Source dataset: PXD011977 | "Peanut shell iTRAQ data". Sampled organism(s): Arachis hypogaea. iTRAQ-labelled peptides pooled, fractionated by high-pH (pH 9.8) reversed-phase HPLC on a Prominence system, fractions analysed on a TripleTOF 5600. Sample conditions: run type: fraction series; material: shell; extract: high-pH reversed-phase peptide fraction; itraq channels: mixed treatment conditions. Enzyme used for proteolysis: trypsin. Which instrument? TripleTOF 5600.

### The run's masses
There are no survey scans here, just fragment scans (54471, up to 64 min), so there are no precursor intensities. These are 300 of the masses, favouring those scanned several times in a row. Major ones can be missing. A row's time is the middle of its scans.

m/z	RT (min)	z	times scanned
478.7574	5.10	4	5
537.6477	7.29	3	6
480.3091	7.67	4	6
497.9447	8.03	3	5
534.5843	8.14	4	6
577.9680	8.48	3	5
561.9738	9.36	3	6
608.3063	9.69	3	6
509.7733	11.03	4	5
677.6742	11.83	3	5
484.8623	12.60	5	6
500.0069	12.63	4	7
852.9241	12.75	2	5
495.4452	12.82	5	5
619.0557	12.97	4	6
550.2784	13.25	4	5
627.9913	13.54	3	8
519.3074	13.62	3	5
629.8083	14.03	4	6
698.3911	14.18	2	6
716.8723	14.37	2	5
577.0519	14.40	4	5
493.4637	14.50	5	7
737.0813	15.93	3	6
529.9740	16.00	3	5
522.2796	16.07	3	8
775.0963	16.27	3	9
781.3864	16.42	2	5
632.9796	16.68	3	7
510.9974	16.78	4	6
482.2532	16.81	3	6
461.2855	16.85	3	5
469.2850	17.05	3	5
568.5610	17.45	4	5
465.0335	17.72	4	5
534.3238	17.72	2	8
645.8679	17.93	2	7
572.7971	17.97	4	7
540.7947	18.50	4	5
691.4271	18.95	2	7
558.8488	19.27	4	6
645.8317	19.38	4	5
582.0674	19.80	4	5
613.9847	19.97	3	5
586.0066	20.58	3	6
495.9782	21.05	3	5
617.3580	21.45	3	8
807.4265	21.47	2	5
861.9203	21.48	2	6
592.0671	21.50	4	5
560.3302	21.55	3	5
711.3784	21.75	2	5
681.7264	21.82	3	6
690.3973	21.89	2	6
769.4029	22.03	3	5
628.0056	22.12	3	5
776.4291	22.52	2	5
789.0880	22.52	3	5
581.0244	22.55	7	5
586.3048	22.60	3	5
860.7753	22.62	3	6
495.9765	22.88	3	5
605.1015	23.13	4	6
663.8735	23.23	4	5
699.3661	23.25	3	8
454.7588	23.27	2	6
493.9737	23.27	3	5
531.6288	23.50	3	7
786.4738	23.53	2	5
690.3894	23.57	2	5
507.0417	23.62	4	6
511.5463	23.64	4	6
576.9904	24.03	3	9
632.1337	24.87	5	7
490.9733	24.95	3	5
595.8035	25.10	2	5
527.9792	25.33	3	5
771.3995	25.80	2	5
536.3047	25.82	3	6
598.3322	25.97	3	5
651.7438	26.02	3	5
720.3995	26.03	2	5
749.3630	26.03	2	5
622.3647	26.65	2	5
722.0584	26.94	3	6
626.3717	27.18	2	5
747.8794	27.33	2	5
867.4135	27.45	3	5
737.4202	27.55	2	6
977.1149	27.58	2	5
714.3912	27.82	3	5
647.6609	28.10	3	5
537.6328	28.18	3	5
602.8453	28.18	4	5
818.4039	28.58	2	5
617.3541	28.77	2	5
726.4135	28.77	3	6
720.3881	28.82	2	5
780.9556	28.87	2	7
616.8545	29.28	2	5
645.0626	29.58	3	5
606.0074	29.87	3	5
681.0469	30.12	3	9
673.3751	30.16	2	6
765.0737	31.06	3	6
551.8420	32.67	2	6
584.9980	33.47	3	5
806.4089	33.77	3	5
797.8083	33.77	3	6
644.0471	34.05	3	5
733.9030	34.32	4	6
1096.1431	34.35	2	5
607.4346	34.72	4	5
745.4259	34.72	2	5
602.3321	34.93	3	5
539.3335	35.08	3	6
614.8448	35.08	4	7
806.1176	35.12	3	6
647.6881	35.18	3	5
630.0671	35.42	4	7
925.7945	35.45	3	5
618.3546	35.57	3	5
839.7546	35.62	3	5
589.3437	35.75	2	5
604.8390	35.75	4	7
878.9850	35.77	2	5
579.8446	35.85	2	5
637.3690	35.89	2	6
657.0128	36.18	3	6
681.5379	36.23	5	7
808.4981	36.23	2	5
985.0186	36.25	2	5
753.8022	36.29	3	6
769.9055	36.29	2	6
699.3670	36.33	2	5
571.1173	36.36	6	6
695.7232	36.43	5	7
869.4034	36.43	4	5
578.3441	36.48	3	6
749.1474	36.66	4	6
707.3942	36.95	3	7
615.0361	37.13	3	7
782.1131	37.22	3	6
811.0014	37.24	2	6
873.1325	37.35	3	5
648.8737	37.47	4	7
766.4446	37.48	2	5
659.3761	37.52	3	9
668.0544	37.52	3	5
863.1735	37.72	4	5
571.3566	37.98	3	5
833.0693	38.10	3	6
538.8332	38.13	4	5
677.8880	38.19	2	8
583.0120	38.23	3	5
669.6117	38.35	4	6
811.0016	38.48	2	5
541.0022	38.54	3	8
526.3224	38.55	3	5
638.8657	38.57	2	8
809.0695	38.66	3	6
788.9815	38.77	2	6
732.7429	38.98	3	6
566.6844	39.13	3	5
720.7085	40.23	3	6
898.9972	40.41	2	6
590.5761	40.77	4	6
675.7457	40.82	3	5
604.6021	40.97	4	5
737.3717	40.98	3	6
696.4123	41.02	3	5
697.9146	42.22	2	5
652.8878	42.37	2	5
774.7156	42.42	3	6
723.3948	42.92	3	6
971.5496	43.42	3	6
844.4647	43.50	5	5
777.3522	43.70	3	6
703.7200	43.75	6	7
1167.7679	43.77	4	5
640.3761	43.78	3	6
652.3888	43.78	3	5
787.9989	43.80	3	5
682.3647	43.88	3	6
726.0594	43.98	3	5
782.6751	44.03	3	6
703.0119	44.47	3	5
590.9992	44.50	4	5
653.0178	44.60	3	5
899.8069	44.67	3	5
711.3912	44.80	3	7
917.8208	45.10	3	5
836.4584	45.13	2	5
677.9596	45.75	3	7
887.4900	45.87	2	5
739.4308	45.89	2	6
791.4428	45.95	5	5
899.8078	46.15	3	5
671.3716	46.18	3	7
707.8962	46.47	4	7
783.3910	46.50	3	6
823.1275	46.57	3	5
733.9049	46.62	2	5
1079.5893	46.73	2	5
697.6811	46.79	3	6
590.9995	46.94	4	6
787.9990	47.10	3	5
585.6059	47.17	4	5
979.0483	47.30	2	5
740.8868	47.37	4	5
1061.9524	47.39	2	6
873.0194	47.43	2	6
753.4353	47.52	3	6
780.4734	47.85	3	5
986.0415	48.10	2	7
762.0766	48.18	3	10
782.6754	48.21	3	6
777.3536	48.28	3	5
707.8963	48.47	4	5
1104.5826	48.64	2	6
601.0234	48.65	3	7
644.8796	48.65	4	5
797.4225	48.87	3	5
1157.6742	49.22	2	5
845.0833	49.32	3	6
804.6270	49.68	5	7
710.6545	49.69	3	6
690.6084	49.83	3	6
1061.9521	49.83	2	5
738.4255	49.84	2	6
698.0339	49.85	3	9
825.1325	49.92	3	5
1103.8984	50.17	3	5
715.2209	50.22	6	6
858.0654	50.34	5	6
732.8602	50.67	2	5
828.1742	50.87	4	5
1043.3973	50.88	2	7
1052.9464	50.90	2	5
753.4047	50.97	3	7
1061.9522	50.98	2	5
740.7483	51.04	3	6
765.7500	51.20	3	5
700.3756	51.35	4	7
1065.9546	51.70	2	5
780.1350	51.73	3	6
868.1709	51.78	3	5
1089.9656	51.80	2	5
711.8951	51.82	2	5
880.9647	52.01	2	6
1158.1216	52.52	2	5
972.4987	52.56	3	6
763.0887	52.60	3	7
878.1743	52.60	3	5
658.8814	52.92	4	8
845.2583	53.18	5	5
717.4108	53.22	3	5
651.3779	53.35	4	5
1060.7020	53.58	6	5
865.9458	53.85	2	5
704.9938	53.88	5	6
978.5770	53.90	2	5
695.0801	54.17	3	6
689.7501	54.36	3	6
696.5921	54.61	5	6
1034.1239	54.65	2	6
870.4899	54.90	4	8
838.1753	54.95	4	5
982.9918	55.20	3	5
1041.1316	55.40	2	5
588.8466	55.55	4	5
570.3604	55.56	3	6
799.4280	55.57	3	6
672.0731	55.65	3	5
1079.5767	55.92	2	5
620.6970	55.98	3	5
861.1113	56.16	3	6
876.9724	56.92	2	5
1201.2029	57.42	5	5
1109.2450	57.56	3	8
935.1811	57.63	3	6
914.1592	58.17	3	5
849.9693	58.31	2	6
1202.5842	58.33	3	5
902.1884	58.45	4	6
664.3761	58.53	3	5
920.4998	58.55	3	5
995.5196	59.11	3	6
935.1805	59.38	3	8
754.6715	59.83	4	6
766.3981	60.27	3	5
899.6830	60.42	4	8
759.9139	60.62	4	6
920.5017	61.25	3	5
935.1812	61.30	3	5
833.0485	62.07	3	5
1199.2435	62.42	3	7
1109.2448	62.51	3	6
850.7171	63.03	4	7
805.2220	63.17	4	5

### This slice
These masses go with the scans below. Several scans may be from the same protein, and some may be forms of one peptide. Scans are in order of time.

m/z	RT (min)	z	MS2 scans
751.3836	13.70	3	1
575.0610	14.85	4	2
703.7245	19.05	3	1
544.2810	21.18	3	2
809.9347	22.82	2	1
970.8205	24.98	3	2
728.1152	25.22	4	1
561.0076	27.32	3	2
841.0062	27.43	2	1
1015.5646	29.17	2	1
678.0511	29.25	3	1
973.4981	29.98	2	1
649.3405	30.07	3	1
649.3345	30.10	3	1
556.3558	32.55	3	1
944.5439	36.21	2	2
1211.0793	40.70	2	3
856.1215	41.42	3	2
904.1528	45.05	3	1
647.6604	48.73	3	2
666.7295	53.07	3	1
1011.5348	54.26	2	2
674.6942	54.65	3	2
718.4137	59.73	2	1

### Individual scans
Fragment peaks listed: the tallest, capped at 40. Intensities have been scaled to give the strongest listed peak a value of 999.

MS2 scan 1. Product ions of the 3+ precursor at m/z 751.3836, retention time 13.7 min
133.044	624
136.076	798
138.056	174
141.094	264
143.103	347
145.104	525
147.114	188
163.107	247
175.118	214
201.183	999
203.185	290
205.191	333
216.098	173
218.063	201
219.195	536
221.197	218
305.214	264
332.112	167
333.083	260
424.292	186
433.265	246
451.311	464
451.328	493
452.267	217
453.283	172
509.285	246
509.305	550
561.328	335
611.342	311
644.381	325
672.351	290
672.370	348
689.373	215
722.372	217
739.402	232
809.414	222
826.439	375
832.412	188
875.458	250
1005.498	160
Annotated peaks: 175.118 = y1 +R, 433.265 = b1 +(itraq8)-Q, 561.328 = b2 +Q, 672.370 = b3-NH3, 305.214 = cleaved tag
Ranking:
1. (itraq8)-QQQQTTDDQLQTMVQR: 60%
2. (itraq8)-FGGPRLC(cam)RETMEGPNAR: 15%
More than one sequence is compatible with the scan.
From: HSF-type DNA-binding domain-containing protein (Ahy_Scaffold1g107415, A0A444WVL7), if the peptide is right

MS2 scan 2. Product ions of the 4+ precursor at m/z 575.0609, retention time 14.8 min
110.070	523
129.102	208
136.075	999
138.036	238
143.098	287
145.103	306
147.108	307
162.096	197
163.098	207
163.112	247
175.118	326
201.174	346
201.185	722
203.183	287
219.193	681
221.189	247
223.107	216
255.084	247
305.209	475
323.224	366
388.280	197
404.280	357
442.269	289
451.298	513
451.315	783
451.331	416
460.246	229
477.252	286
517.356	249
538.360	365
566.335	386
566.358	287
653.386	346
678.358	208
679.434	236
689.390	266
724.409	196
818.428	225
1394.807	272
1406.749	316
Annotated peaks: 451.315 = y1 +K(itraq8), 566.335 = y2 +D, 679.434 = y3 +I, 442.269 = b1 +(itraq8)-H, 110.070 = imm. H, 136.075 = imm. Y
Ranking:
1. (itraq8)-HLGIYTDQEAN(deam)AIDK(itraq8): 25%
2. (itraq8)-HLGIYTDQ(deam)EANAIDK(itraq8): 5%
3. (itraq8)-HLGIYTDQEANAIDK(itraq8) at M+1: 5%
Either deamidation, or the instrument picked a heavier isotope.
From: Chalcone-flavonone isomerase family protein (Ahy_B09g099540, A0A444XU33), if the peptide is right

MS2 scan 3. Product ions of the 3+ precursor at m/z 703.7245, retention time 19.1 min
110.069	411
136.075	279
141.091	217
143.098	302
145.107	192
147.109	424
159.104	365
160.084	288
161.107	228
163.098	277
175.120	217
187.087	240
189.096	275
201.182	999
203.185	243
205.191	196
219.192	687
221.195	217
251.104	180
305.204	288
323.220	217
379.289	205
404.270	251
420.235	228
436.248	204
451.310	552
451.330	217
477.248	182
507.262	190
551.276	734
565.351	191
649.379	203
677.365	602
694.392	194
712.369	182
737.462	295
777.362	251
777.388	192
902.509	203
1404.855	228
Annotated peaks: 451.310 = y1 +K(itraq8), 565.351 = y2 +N, 694.392 = y3 +E, 420.235 = b1 +(itraq8)-D, 477.248 = b2 +G, 677.365 = b4 +SI, 305.204 = cleaved tag
Ranking:
1. (itraq8)-DGSIPEAGTAVIENK(itraq8): 90%
From: Chalcone-flavonone isomerase family protein (Ahy_B09g099540, A0A444XU33)

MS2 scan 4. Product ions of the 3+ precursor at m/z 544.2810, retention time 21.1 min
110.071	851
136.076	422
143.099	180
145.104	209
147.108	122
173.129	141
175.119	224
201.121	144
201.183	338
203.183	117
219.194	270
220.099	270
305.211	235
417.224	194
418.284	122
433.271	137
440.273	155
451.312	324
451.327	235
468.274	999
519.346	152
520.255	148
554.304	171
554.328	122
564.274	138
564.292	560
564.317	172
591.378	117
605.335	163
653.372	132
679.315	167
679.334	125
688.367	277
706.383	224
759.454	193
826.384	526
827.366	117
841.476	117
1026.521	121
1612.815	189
Annotated peaks: 175.119 = y1 +R, 417.224 = y4 +GQG, 564.292 = y5 +F, 679.315 = y6 +D, 826.384 = y7 +F, 468.274 = b1 +(itraq8)-Y, 605.335 = b2 +H, 706.383 = b3 +T, 688.367 = b3-H2O, 110.071 = imm. H, 136.076 = imm. Y, 305.211 = cleaved tag
Ranking:
1. (itraq8)-YHTVFDFGQGR: 99%
From: Aspartic proteinase (Ahy_A01g000771, A0A445EL42)

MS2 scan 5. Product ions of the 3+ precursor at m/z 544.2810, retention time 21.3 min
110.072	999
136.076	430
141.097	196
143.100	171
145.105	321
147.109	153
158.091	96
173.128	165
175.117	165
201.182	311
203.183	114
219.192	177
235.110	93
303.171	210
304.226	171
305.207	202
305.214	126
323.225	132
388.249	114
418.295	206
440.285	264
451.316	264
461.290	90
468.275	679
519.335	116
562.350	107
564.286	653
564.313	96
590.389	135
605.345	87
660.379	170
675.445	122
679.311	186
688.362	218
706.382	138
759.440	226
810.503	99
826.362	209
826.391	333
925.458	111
Same precursor as scan 4 and at about the same time. Shared peaks include that scan's b1, b2, b3, y1, y5, y6 and y7.
Annotated peaks: 175.117 = y1 +R, 564.286 = y5, 679.311 = y6 +D, 826.391 = y7 +F, 925.458 = y8 +V, 468.275 = b1 +(itraq8)-Y, 605.345 = b2 +H, 303.171 = b2++, 706.382 = b3 +T, 158.091 = y1-NH3, 688.362 = b3-H2O, 440.285 = a1, 110.072 = imm. H, 136.076 = imm. Y, 305.214 = cleaved tag
Ranking:
1. (itraq8)-YHTVFDFGQGR: 99%
From: Aspartic proteinase (Ahy_A01g000771, A0A445EL42)

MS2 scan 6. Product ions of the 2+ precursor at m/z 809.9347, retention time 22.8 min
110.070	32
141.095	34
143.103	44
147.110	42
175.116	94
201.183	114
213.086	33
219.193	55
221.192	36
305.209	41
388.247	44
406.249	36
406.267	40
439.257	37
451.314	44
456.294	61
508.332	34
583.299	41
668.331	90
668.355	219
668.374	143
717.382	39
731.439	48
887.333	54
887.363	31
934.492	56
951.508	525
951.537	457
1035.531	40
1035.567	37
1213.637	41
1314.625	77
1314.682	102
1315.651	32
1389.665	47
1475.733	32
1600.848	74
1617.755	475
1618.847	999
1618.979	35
Annotated peaks: 175.116 = y1 +R, 456.294 = y4 +PAL, 951.508 = y8, 406.267 = b1 +(itraq8)-T, 668.355 = b3 +FD, 934.492 = y8-NH3, 1314.625 = b9-NH3, 110.070 = imm. H
Ranking:
1. (itraq8)-TFDPHNFPALR: 90%
From: Sec16 Sec23-binding domain-containing protein (Ahy_A03g016018, A0A445E1Z9)

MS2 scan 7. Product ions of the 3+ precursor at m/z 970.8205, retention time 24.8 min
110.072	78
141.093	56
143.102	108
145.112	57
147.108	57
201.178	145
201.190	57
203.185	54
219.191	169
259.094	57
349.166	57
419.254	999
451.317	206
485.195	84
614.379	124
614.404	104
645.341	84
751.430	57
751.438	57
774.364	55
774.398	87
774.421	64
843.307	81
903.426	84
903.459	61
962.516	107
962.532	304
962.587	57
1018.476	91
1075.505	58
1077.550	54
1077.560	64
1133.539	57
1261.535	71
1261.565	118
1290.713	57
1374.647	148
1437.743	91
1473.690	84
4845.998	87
Annotated peaks: 451.317 = y1 +K(itraq8), 614.379 = y2 +Y, 751.438 = y3 +H, 962.532 = y5 +PN, 1077.560 = y6 +D, 1437.743 = y10, 1133.539 = y18++, 419.254 = b1 +(itraq8)-N, 645.341 = b3 +PE, 774.398 = b4 +E, 903.426 = b5 +E, 1018.476 = b6 +N(deam), 1075.505 = b7 +G, 1261.535 = b9 +GE, 1374.647 = b10 +L, 1473.690 = b11 +V, 259.094 = internal EE, 110.072 = imm. H
Ranking:
1. (itraq8)-NPEEEN(deam)GGELVFGGVDPNHYK(itraq8): 98%
From: Aspartic proteinase (Ahy_A01g000771, A0A445EL42)

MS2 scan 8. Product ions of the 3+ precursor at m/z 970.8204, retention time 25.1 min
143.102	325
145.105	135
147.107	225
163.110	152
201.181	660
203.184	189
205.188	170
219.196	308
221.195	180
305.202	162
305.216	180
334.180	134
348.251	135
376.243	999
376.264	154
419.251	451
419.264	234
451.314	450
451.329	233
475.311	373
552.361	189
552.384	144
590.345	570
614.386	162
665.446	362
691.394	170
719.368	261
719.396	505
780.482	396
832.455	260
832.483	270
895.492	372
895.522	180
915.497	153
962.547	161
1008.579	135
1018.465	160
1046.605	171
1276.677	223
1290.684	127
Same precursor as scan 7 and at about the same time. The peaks in common include that scan's b1, b6, y1, y2 and y5.
Annotated peaks: 451.314 = y1 +K(itraq8), 614.386 = y2 +Y, 962.547 = y5 +PNH, 1290.684 = y9, 719.368 = y10++ +F, 419.251 = b1 +(itraq8)-N, 1018.465 = b6
Ranking:
1. (itraq8)-NPEEEN(deam)GGELVFGGVDPNHYK(itraq8): 75%
From: Aspartic proteinase (Ahy_A01g000771, A0A445EL42), if the peptide is right

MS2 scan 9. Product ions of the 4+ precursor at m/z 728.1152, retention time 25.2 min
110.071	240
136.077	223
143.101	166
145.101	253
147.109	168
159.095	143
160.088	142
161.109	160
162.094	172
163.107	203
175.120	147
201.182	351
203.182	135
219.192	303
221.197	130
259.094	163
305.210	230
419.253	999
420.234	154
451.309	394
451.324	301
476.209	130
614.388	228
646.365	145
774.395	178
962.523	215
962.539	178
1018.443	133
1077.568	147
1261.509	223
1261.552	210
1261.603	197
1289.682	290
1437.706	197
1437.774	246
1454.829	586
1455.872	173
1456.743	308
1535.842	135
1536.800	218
Against scan 7, the neutral mass is about 1.01 Da lighter. The peaks in common include that scan's b1, b4, y1, y2, y5 and y6.
Annotated peaks: 451.324 = y1 +K(itraq8), 614.388 = y2 +Y, 962.539 = y5 +PNH, 1077.568 = y6 +D, 1536.800 = y11, 419.253 = b1 +(itraq8)-N, 774.395 = b4 +PEE, 110.071 = imm. H, 136.077 = imm. Y
Ranking:
1. (itraq8)-NPEEENGGELVFGGVDPNHYK(itraq8): 90%
From: Aspartic proteinase (Ahy_A01g000771, A0A445EL42)

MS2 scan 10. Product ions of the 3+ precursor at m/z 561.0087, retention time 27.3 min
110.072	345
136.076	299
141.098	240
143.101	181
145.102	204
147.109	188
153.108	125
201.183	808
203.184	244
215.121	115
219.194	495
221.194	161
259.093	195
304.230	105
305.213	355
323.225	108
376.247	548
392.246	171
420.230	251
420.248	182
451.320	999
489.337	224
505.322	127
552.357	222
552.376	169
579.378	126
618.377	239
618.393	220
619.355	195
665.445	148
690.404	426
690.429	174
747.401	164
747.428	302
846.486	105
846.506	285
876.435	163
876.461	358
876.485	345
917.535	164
Annotated peaks: 451.320 = y1 +K(itraq8), 579.378 = y2 +Q, 376.247 = b1 +(itraq8)-A, 489.337 = b2 +L, 618.377 = b3 +E, 747.428 = b4 +E, 876.461 = b5 +E, 305.213 = cleaved tag
Ranking:
1. (itraq8)-ALEEELLQK(itraq8): 99%
From: Sucrose synthase (Ahy_B05g075716, A0A444Z1T8)

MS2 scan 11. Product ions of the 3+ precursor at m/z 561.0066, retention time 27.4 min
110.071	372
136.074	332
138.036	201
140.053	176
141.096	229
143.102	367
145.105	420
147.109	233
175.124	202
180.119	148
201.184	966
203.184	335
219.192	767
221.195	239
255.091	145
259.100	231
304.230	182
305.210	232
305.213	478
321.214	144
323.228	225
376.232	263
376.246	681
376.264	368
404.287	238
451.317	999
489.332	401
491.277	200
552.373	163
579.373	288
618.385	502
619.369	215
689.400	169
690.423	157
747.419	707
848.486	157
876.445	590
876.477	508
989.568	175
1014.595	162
The same precursor as scan 10 and at about the same time. The peaks in common include that scan's b1, b2, b3, b4, b5, y1 and y2.
Annotated peaks: 451.317 = y1 +K(itraq8), 579.373 = y2 +Q, 376.246 = b1 +(itraq8)-A, 489.332 = b2 +L, 618.385 = b3 +E, 747.419 = b4 +E, 876.477 = b5 +E, 305.213 = cleaved tag
Ranking:
1. (itraq8)-ALEEELLQK(itraq8): 99%
From: Sucrose synthase (Ahy_B05g075716, A0A444Z1T8)

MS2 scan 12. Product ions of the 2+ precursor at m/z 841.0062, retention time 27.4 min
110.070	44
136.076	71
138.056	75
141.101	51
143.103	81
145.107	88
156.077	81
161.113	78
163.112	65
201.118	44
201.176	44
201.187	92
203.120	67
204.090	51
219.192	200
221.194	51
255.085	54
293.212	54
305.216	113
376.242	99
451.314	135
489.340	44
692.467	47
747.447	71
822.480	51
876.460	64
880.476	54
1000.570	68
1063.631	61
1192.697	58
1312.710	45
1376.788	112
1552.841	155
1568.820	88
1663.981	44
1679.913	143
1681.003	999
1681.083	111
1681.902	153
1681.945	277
Same neutral mass as scan 11, at another charge and at about the same time. Shared peaks include that scan's b2, b5 and y1.
Annotated peaks: 451.314 = y1 +K(itraq8), 692.467 = y3 +LQ, 1063.631 = y6 +EEL, 489.340 = b2 +(itraq8)-AL, 876.460 = b5 +EEE, 1681.003 = precursor, 305.216 = cleaved tag
Ranking:
1. (itraq8)-ALEEELLQK(itraq8): 90%
From: Sucrose synthase (Ahy_B05g075716, A0A444Z1T8)

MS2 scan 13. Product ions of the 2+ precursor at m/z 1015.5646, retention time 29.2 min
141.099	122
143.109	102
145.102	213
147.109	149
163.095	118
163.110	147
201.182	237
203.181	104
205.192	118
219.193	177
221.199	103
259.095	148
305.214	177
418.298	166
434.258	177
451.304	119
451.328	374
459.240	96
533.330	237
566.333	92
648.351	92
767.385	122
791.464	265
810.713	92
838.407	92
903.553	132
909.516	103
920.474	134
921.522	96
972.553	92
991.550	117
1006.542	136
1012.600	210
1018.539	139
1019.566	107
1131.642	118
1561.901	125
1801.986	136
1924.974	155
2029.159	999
Annotated peaks: 1012.600 = y6, 418.298 = b1 +(itraq8)-I, 533.330 = b2 +D, 1018.539 = b6, 305.214 = cleaved tag
Ranking:
1. (itraq8)-IDEEQVIYGLDK(itraq8): 90%
From: peptidylprolyl isomerase (Ahy_B03g068743, A0A445AAR8)

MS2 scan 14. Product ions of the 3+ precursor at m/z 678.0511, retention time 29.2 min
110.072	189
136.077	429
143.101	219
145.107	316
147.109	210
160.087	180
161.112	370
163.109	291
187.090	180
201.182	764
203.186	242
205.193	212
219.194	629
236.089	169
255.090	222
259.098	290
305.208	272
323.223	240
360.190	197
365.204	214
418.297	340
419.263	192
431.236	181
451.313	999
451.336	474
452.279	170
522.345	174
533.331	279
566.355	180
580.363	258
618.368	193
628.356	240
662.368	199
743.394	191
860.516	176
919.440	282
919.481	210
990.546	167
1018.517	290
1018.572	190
Annotated peaks: 451.313 = y1 +K(itraq8), 566.355 = y2 +D, 418.297 = b1 +(itraq8)-I, 533.331 = b2 +D, 662.368 = b3 +E, 919.481 = b5 +EQ, 1018.517 = b6 +V, 990.546 = a6, 136.077 = imm. Y
Ranking:
1. (itraq8)-IDEEQVIYGLDK(itraq8) at M+2: 99%
From: peptidylprolyl isomerase (Ahy_B03g068743, A0A445AAR8)

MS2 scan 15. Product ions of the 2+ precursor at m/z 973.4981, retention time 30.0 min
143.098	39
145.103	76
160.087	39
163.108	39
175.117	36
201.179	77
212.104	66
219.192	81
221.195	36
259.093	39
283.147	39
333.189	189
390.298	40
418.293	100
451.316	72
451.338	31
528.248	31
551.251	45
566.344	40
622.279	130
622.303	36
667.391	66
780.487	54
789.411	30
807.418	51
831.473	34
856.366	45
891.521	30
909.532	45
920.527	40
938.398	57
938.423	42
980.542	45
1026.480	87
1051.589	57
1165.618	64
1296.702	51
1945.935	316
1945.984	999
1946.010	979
Annotated peaks: 175.117 = y1 +R, 333.189 = y3 +GT, 856.366 = y7, 1026.480 = y9 +GL, 418.293 = b1 +(itraq8)-I, 807.418 = b4 +C(cam)TQ, 920.527 = b5 +I, 789.411 = b4-H2O, 390.298 = a1, 1945.984 = precursor
Ranking:
1. (itraq8)-IC(cam)TQIGLC(cam)TFDGTR: 90%
From: Aspartic proteinase (Ahy_A01g000771, A0A445EL42)

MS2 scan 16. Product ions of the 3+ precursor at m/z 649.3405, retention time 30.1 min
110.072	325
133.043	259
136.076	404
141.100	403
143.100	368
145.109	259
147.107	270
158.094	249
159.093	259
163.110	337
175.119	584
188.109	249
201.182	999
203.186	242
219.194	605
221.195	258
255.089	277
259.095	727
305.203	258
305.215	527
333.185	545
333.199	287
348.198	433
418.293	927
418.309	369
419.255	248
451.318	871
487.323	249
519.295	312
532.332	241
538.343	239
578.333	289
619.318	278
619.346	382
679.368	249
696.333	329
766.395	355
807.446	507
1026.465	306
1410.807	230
The same neutral mass as scan 15, in a different charge state and at about the same time. Shared peaks include scan 15's b1, y1, y3 and y9.
Annotated peaks: 175.119 = y1 +R, 333.185 = y3 +GT, 696.333 = y6 +TFD, 1026.465 = y9 +GLC(cam), 418.293 = b1 +(itraq8)-I, 578.333 = b2 +C(cam), 679.368 = b3 +T, 807.446 = b4 +Q, 158.094 = y1-NH3, 133.043 = imm. C(cam), 305.215 = cleaved tag
Ranking:
1. (itraq8)-IC(cam)TQIGLC(cam)TFDGTR: 90%
From: Aspartic proteinase (Ahy_A01g000771, A0A445EL42)

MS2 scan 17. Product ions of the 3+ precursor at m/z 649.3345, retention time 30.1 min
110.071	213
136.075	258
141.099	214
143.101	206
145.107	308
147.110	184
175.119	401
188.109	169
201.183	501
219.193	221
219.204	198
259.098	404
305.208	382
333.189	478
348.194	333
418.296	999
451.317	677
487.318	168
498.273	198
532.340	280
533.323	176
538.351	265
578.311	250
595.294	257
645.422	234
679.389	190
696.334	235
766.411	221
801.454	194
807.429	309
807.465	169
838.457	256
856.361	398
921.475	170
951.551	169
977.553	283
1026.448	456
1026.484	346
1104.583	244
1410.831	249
The same neutral mass as scan 15, in a different charge state and at about the same time. Shared peaks include scan 15's b1, b4, y1, y3, y7 and y9.
Annotated peaks: 175.119 = y1 +R, 333.189 = y3 +GT, 595.294 = y5 +FD, 696.334 = y6 +T, 856.361 = y7 +C(cam), 1026.484 = y9 +GL, 418.296 = b1 +(itraq8)-I, 679.389 = b3 +C(cam)T, 807.429 = b4 +Q, 977.553 = b6 +IG
Ranking:
1. (itraq8)-IC(cam)TQIGLC(cam)TFDGTR: 99%
From: Aspartic proteinase (Ahy_A01g000771, A0A445EL42)

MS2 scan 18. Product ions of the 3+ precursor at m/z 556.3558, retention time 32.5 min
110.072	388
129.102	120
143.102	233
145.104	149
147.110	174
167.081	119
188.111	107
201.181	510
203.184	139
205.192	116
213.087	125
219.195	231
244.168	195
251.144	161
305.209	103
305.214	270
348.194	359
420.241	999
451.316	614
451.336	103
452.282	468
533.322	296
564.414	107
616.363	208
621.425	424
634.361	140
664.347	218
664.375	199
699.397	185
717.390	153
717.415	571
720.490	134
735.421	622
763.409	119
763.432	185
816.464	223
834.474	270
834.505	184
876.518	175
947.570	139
Annotated peaks: 451.316 = y1 +K(itraq8), 621.425 = y3 +GI, 720.490 = y4 +V, 420.241 = b1 +(itraq8)-D, 533.322 = b2 +I, 634.361 = b3 +T, 735.421 = b4 +T, 834.474 = b5 +V, 947.570 = b6 +L, 616.363 = b3-H2O, 717.415 = b4-H2O, 816.464 = b5-H2O, 305.214 = cleaved tag
Ranking:
1. (itraq8)-DITTVLVGIK(itraq8): 99%
From: NADP-dependent oxidoreductase domain-containing protein (Ahy_A02g005785, A0A445E809)

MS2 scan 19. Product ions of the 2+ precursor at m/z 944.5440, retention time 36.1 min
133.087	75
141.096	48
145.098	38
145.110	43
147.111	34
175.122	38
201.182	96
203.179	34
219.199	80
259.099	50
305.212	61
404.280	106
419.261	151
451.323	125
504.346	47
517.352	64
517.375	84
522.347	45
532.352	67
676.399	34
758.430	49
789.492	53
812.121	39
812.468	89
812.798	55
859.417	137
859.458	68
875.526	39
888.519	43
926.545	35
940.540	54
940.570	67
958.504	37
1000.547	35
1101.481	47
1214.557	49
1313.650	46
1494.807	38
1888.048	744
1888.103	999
Annotated peaks: 451.323 = y1 +K(itraq8), 1000.547 = y5, 419.261 = b1 +(itraq8)-N, 532.352 = b2 +L, 676.399 = b4 +SG, 789.492 = b5 +L, 504.346 = a2, 1888.103 = precursor
Ranking:
1. (itraq8)-NLSGLVEWYAK(itraq8): 90%
From: Sucrose synthase (Ahy_B05g075716, A0A444Z1T8)

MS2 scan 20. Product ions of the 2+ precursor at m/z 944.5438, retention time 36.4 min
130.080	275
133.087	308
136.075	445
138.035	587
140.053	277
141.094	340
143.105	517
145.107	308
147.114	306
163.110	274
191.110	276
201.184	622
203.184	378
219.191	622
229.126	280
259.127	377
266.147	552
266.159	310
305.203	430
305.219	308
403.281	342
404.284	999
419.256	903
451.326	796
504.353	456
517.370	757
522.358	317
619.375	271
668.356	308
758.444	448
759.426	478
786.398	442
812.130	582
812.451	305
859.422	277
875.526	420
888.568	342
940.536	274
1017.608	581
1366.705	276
Annotated peaks: 451.326 = y1 +K(itraq8), 522.358 = y2 +A, 419.256 = b1 +(itraq8)-N, 619.375 = b3 +LS, 1017.608 = b7, 1366.705 = b9 +WY, 504.353 = a2, 136.075 = imm. Y
Ranking:
1. (itraq8)-NLSGLVEWYAK(itraq8): 98%
From: Sucrose synthase (Ahy_B05g075716, A0A444Z1T8)

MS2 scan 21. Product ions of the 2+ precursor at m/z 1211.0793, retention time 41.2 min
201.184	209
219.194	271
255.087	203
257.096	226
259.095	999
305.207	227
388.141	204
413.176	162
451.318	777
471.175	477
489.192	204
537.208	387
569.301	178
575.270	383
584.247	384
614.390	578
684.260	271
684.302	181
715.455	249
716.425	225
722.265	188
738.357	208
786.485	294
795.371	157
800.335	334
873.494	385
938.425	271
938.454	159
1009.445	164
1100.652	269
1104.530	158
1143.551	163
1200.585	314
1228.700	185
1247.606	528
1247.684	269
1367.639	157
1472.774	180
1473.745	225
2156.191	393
Annotated peaks: 575.270 = y5, 938.425 = y8 +AEY, 1247.606 = y11 +PLV, 1367.639 = b12-NH3
Ranking:
1. LDFQSDEPELPLVAEYPSSER: 60%
2. (itraq8)-WEGGAC(cam)GIGRGRC(cam)VHAC(cam)GR at M+1: 10%
More than one sequence is compatible with the scan.
From: Sec16 Sec23-binding domain-containing protein (Ahy_A03g016018, A0A445E1Z9), if the peptide is right

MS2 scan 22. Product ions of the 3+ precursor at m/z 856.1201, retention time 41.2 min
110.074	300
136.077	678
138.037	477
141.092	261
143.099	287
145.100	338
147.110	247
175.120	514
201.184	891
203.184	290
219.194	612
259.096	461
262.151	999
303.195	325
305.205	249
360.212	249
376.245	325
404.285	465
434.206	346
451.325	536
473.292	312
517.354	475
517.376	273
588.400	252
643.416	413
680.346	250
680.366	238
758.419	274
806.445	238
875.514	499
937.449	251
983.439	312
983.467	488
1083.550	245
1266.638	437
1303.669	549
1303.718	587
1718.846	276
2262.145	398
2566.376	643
Annotated peaks: 175.120 = y1 +R, 937.449 = y8, 1303.669 = y11 +PLR, 376.245 = b1 +(itraq8)-A, 588.400 = b3 +LV, 806.445 = b12-H2O++
Ranking:
1. (itraq8)-ALVC(cam)VAETDPLRPAGENFFR: 60%
From: Alpha/beta hydrolase fold-3 domain-containing protein (Ahy_A02g007771, A0A445ED40), if the peptide is right

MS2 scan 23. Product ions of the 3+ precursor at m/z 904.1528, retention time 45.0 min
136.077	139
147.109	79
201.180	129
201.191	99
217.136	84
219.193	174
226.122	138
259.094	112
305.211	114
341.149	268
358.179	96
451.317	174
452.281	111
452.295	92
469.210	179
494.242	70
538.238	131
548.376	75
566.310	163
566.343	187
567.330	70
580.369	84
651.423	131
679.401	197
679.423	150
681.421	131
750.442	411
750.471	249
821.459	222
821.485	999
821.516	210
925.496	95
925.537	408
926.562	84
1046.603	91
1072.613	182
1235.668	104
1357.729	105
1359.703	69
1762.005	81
Annotated peaks: 451.317 = y1 +K(itraq8), 580.369 = y2 +E, 681.421 = y3 +T, 925.537 = y5 +PF, 1072.613 = y6 +F, 1235.668 = y7 +Y, 452.281 = b1 +(itraq8)-F, 679.401 = b3 +NI, 750.442 = b4 +A, 821.485 = b5 +A, 1046.603 = b8 +PGA, 1359.703 = b11-NH3, 651.423 = a3, 226.122 = internal APG, 341.149 = internal PGAD, 469.210 = internal PGADQ, 136.077 = imm. Y
Ranking:
1. (itraq8)-FNIAAPGADQSVYFPFTEK(itraq8): 99%
From: Sucrose synthase (Ahy_B05g075716, A0A444Z1T8)

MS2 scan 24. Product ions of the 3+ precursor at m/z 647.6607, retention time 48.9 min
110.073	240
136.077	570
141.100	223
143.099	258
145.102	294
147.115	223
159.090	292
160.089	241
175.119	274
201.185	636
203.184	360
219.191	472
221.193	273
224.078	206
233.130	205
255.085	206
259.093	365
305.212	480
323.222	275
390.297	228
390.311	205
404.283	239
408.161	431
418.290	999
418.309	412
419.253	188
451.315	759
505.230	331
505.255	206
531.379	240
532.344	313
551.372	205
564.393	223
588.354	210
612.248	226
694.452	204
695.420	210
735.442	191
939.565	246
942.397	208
Annotated peaks: nothing assigned
Ranking: unknown

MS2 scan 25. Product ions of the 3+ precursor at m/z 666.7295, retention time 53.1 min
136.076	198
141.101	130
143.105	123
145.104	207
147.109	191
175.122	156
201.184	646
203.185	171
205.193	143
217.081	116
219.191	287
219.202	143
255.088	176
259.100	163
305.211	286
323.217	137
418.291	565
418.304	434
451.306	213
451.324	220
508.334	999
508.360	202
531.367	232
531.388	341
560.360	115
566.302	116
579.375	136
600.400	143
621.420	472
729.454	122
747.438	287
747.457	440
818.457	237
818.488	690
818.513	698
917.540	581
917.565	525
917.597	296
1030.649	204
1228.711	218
Annotated peaks: 451.324 = y1 +K(itraq8), 508.334 = y2 +G, 621.420 = y3 +I, 418.291 = b1 +(itraq8)-L, 531.388 = b2 +L, 747.457 = b4 +SE, 818.488 = b5 +A, 917.565 = b6 +V, 1030.649 = b7 +L, 600.400 = b3-H2O, 729.454 = b4-H2O, 1228.711 = b9-H2O, 217.081 = internal SE, 305.211 = cleaved tag
Ranking:
1. (itraq8)-LLSEAVLESMIGK(itraq8): 99%
From: Chalcone-flavonone isomerase family protein (Ahy_B09g099540, A0A444XU33)

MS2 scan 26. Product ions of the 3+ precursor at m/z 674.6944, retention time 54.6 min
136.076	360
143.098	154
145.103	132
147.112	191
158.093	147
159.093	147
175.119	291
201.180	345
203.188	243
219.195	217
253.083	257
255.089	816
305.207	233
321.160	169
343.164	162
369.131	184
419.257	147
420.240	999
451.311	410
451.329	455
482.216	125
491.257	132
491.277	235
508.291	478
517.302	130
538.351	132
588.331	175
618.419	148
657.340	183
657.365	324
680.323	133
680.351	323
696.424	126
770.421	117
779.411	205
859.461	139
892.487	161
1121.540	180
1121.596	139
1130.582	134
Annotated peaks: 175.119 = y1 +R, 508.291 = y4 +GIY, 779.411 = y7 +VGD, 892.487 = y8 +L, 1121.540 = y10 +ND, 420.240 = b1 +(itraq8)-D, 517.302 = b2 +P, 588.331 = b3 +A, 1130.582 = b8, 158.093 = y1-NH3, 321.160 = y2-NH3, 491.257 = y4-NH3, 657.340 = b4-H2O, 770.421 = b5-H2O, 343.164 = internal LND, 136.076 = imm. Y
Ranking:
1. (itraq8)-DPASLLNDLVGDGIYR: 99%
From: Peptidase M3A/M3B catalytic domain-containing protein (Ahy_B09g094524, A0A444XBH2)

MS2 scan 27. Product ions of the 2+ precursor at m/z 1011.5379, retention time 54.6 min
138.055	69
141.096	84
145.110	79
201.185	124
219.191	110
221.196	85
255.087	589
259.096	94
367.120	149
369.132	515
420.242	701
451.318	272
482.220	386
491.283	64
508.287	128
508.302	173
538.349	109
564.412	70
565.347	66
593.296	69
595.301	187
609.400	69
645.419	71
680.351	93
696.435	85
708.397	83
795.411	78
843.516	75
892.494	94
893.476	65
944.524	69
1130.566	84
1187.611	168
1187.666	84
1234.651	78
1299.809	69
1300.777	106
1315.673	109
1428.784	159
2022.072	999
The same neutral mass as scan 26, in a different charge state and at about the same time. Shared peaks include scan 26's b1, y4 and y8.
Annotated peaks: 508.287 = y4, 892.494 = y8, 1234.651 = y11 +LND, 420.242 = b1 +(itraq8)-D, 2022.072 = precursor
Ranking:
1. (itraq8)-DPASLLNDLVGDGIYR: 80%
2. (itraq8)-DGRGTTDAYC(cam)VAK(itraq8): 5%
More than one sequence is compatible with the scan.
From: Peptidase M3A/M3B catalytic domain-containing protein (Ahy_B09g094524, A0A444XBH2), if the peptide is right

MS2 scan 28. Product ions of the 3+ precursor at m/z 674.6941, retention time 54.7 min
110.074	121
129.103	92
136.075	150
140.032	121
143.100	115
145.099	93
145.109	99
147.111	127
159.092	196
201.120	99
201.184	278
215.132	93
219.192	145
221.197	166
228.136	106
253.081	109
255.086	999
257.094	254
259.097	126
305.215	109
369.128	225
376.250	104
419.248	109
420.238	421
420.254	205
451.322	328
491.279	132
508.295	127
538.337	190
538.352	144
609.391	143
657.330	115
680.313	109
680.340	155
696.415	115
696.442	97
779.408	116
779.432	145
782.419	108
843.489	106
The same precursor as scan 26 and at about the same time. Shared peaks include scan 26's b1, y4 and y7.
Annotated peaks: 508.295 = y4, 680.340 = y6 +GD, 779.408 = y7 +V, 420.238 = b1 +(itraq8)-D, 136.075 = imm. Y, 305.215 = cleaved tag
Ranking:
1. (itraq8)-DPASLLNDLVGDGIYR: 90%
From: Peptidase M3A/M3B catalytic domain-containing protein (Ahy_B09g094524, A0A444XBH2)

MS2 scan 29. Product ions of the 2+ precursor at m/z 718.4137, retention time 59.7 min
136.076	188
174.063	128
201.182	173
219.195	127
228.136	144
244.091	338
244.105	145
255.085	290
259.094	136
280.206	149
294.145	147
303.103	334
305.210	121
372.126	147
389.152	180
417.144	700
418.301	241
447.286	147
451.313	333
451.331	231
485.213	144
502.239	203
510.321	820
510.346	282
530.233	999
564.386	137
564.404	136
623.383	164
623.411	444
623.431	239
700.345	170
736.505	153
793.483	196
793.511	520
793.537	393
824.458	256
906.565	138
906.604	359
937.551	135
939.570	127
Annotated peaks: 451.313 = y1 +K(itraq8), 793.511 = y4 +VSR, 906.604 = y5 +L, 510.346 = y6++ +L, 303.103 = b2 +(ac)-ME, 417.144 = b3 +N, 530.233 = b4 +L, 623.383 = y8-NH3++, 389.152 = a3, 305.210 = cleaved tag
Ranking:
1. (ac)-MENLLVSRK(itraq8): 95%
From: Uncharacterized protein (DS421_19g658720, A0A6B9V9I6)

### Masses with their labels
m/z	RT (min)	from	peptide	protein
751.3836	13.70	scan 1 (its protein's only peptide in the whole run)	(itraq8)-QQQQTTDDQLQTMVQR (uncertain)	HSF-type DNA-binding domain-containing protein (A0A444WVL7), if the peptide is right (rests on one peptide)
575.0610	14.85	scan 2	(itraq8)-HLGIYTDQEAN(deam)AIDK(itraq8) (only a guess)	Chalcone-flavonone isomerase family protein (A0A444XU33), if the peptide is right
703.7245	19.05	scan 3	(itraq8)-DGSIPEAGTAVIENK(itraq8)	Chalcone-flavonone isomerase family protein (A0A444XU33)
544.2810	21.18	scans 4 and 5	(itraq8)-YHTVFDFGQGR	Aspartic proteinase (A0A445EL42)
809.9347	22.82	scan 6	(itraq8)-TFDPHNFPALR	Sec16 Sec23-binding domain-containing protein (A0A445E1Z9)
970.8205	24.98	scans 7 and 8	(itraq8)-NPEEEN(deam)GGELVFGGVDPNHYK(itraq8)	Aspartic proteinase (A0A445EL42)
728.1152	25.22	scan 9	(itraq8)-NPEEENGGELVFGGVDPNHYK(itraq8)	Aspartic proteinase (A0A445EL42)
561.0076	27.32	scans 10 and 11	(itraq8)-ALEEELLQK(itraq8)	Sucrose synthase (A0A444Z1T8)
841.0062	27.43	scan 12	(itraq8)-ALEEELLQK(itraq8)	Sucrose synthase (A0A444Z1T8)
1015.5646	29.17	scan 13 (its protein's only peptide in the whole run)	(itraq8)-IDEEQVIYGLDK(itraq8)	peptidylprolyl isomerase (A0A445AAR8) (rests on one peptide)
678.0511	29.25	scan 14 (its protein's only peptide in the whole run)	(itraq8)-IDEEQVIYGLDK(itraq8) at M+2	peptidylprolyl isomerase (A0A445AAR8) (rests on one peptide)
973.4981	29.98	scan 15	(itraq8)-IC(cam)TQIGLC(cam)TFDGTR	Aspartic proteinase (A0A445EL42)
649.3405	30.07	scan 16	(itraq8)-IC(cam)TQIGLC(cam)TFDGTR	Aspartic proteinase (A0A445EL42)
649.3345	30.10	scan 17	(itraq8)-IC(cam)TQIGLC(cam)TFDGTR	Aspartic proteinase (A0A445EL42)
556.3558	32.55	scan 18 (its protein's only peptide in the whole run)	(itraq8)-DITTVLVGIK(itraq8)	NADP-dependent oxidoreductase domain-containing protein (A0A445E809) (rests on one peptide)
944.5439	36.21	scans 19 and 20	(itraq8)-NLSGLVEWYAK(itraq8)	Sucrose synthase (A0A444Z1T8)
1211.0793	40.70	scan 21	LDFQSDEPELPLVAEYPSSER (uncertain)	Sec16 Sec23-binding domain-containing protein (A0A445E1Z9), if the peptide is right
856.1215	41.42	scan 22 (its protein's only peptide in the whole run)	(itraq8)-ALVC(cam)VAETDPLRPAGENFFR (uncertain)	Alpha/beta hydrolase fold-3 domain-containing protein (A0A445ED40), if the peptide is right (rests on one peptide)
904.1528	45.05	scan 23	(itraq8)-FNIAAPGADQSVYFPFTEK(itraq8)	Sucrose synthase (A0A444Z1T8)
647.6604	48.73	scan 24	unknown	-
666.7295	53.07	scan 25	(itraq8)-LLSEAVLESMIGK(itraq8)	Chalcone-flavonone isomerase family protein (A0A444XU33)
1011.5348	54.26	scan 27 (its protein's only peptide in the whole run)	(itraq8)-DPASLLNDLVGDGIYR (uncertain)	Peptidase M3A/M3B catalytic domain-containing protein (A0A444XBH2), if the peptide is right (rests on one peptide)
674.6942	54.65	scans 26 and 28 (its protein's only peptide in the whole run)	(itraq8)-DPASLLNDLVGDGIYR	Peptidase M3A/M3B catalytic domain-containing protein (A0A444XBH2) (rests on one peptide)
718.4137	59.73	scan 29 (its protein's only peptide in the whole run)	(ac)-MENLLVSRK(itraq8)	Uncharacterized protein (A0A6B9V9I6) (rests on one peptide)

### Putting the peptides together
- Scans 3 and 25: 2 peptides of Chalcone-flavonone isomerase family protein (Ahy_B09g099540, A0A444XU33). These scans cover residues 169-196 of its 255 residues. Scan 2 may belong here too.
- Scans 4, 5, 7, 9, 15, 16 and 17: 3 peptides of Aspartic proteinase (Ahy_A01g000771, A0A445EL42). These scans cover residues 279-299, 393-406 and 539-549 of its 556 residues. Scan 8 may belong here too.
- Scans 10, 11, 12, 19, 20 and 23: 3 peptides of Sucrose synthase (Ahy_B05g075716, A0A444Z1T8). These scans cover residues 318-326, 525-543 and 590-600 of its 909 residues.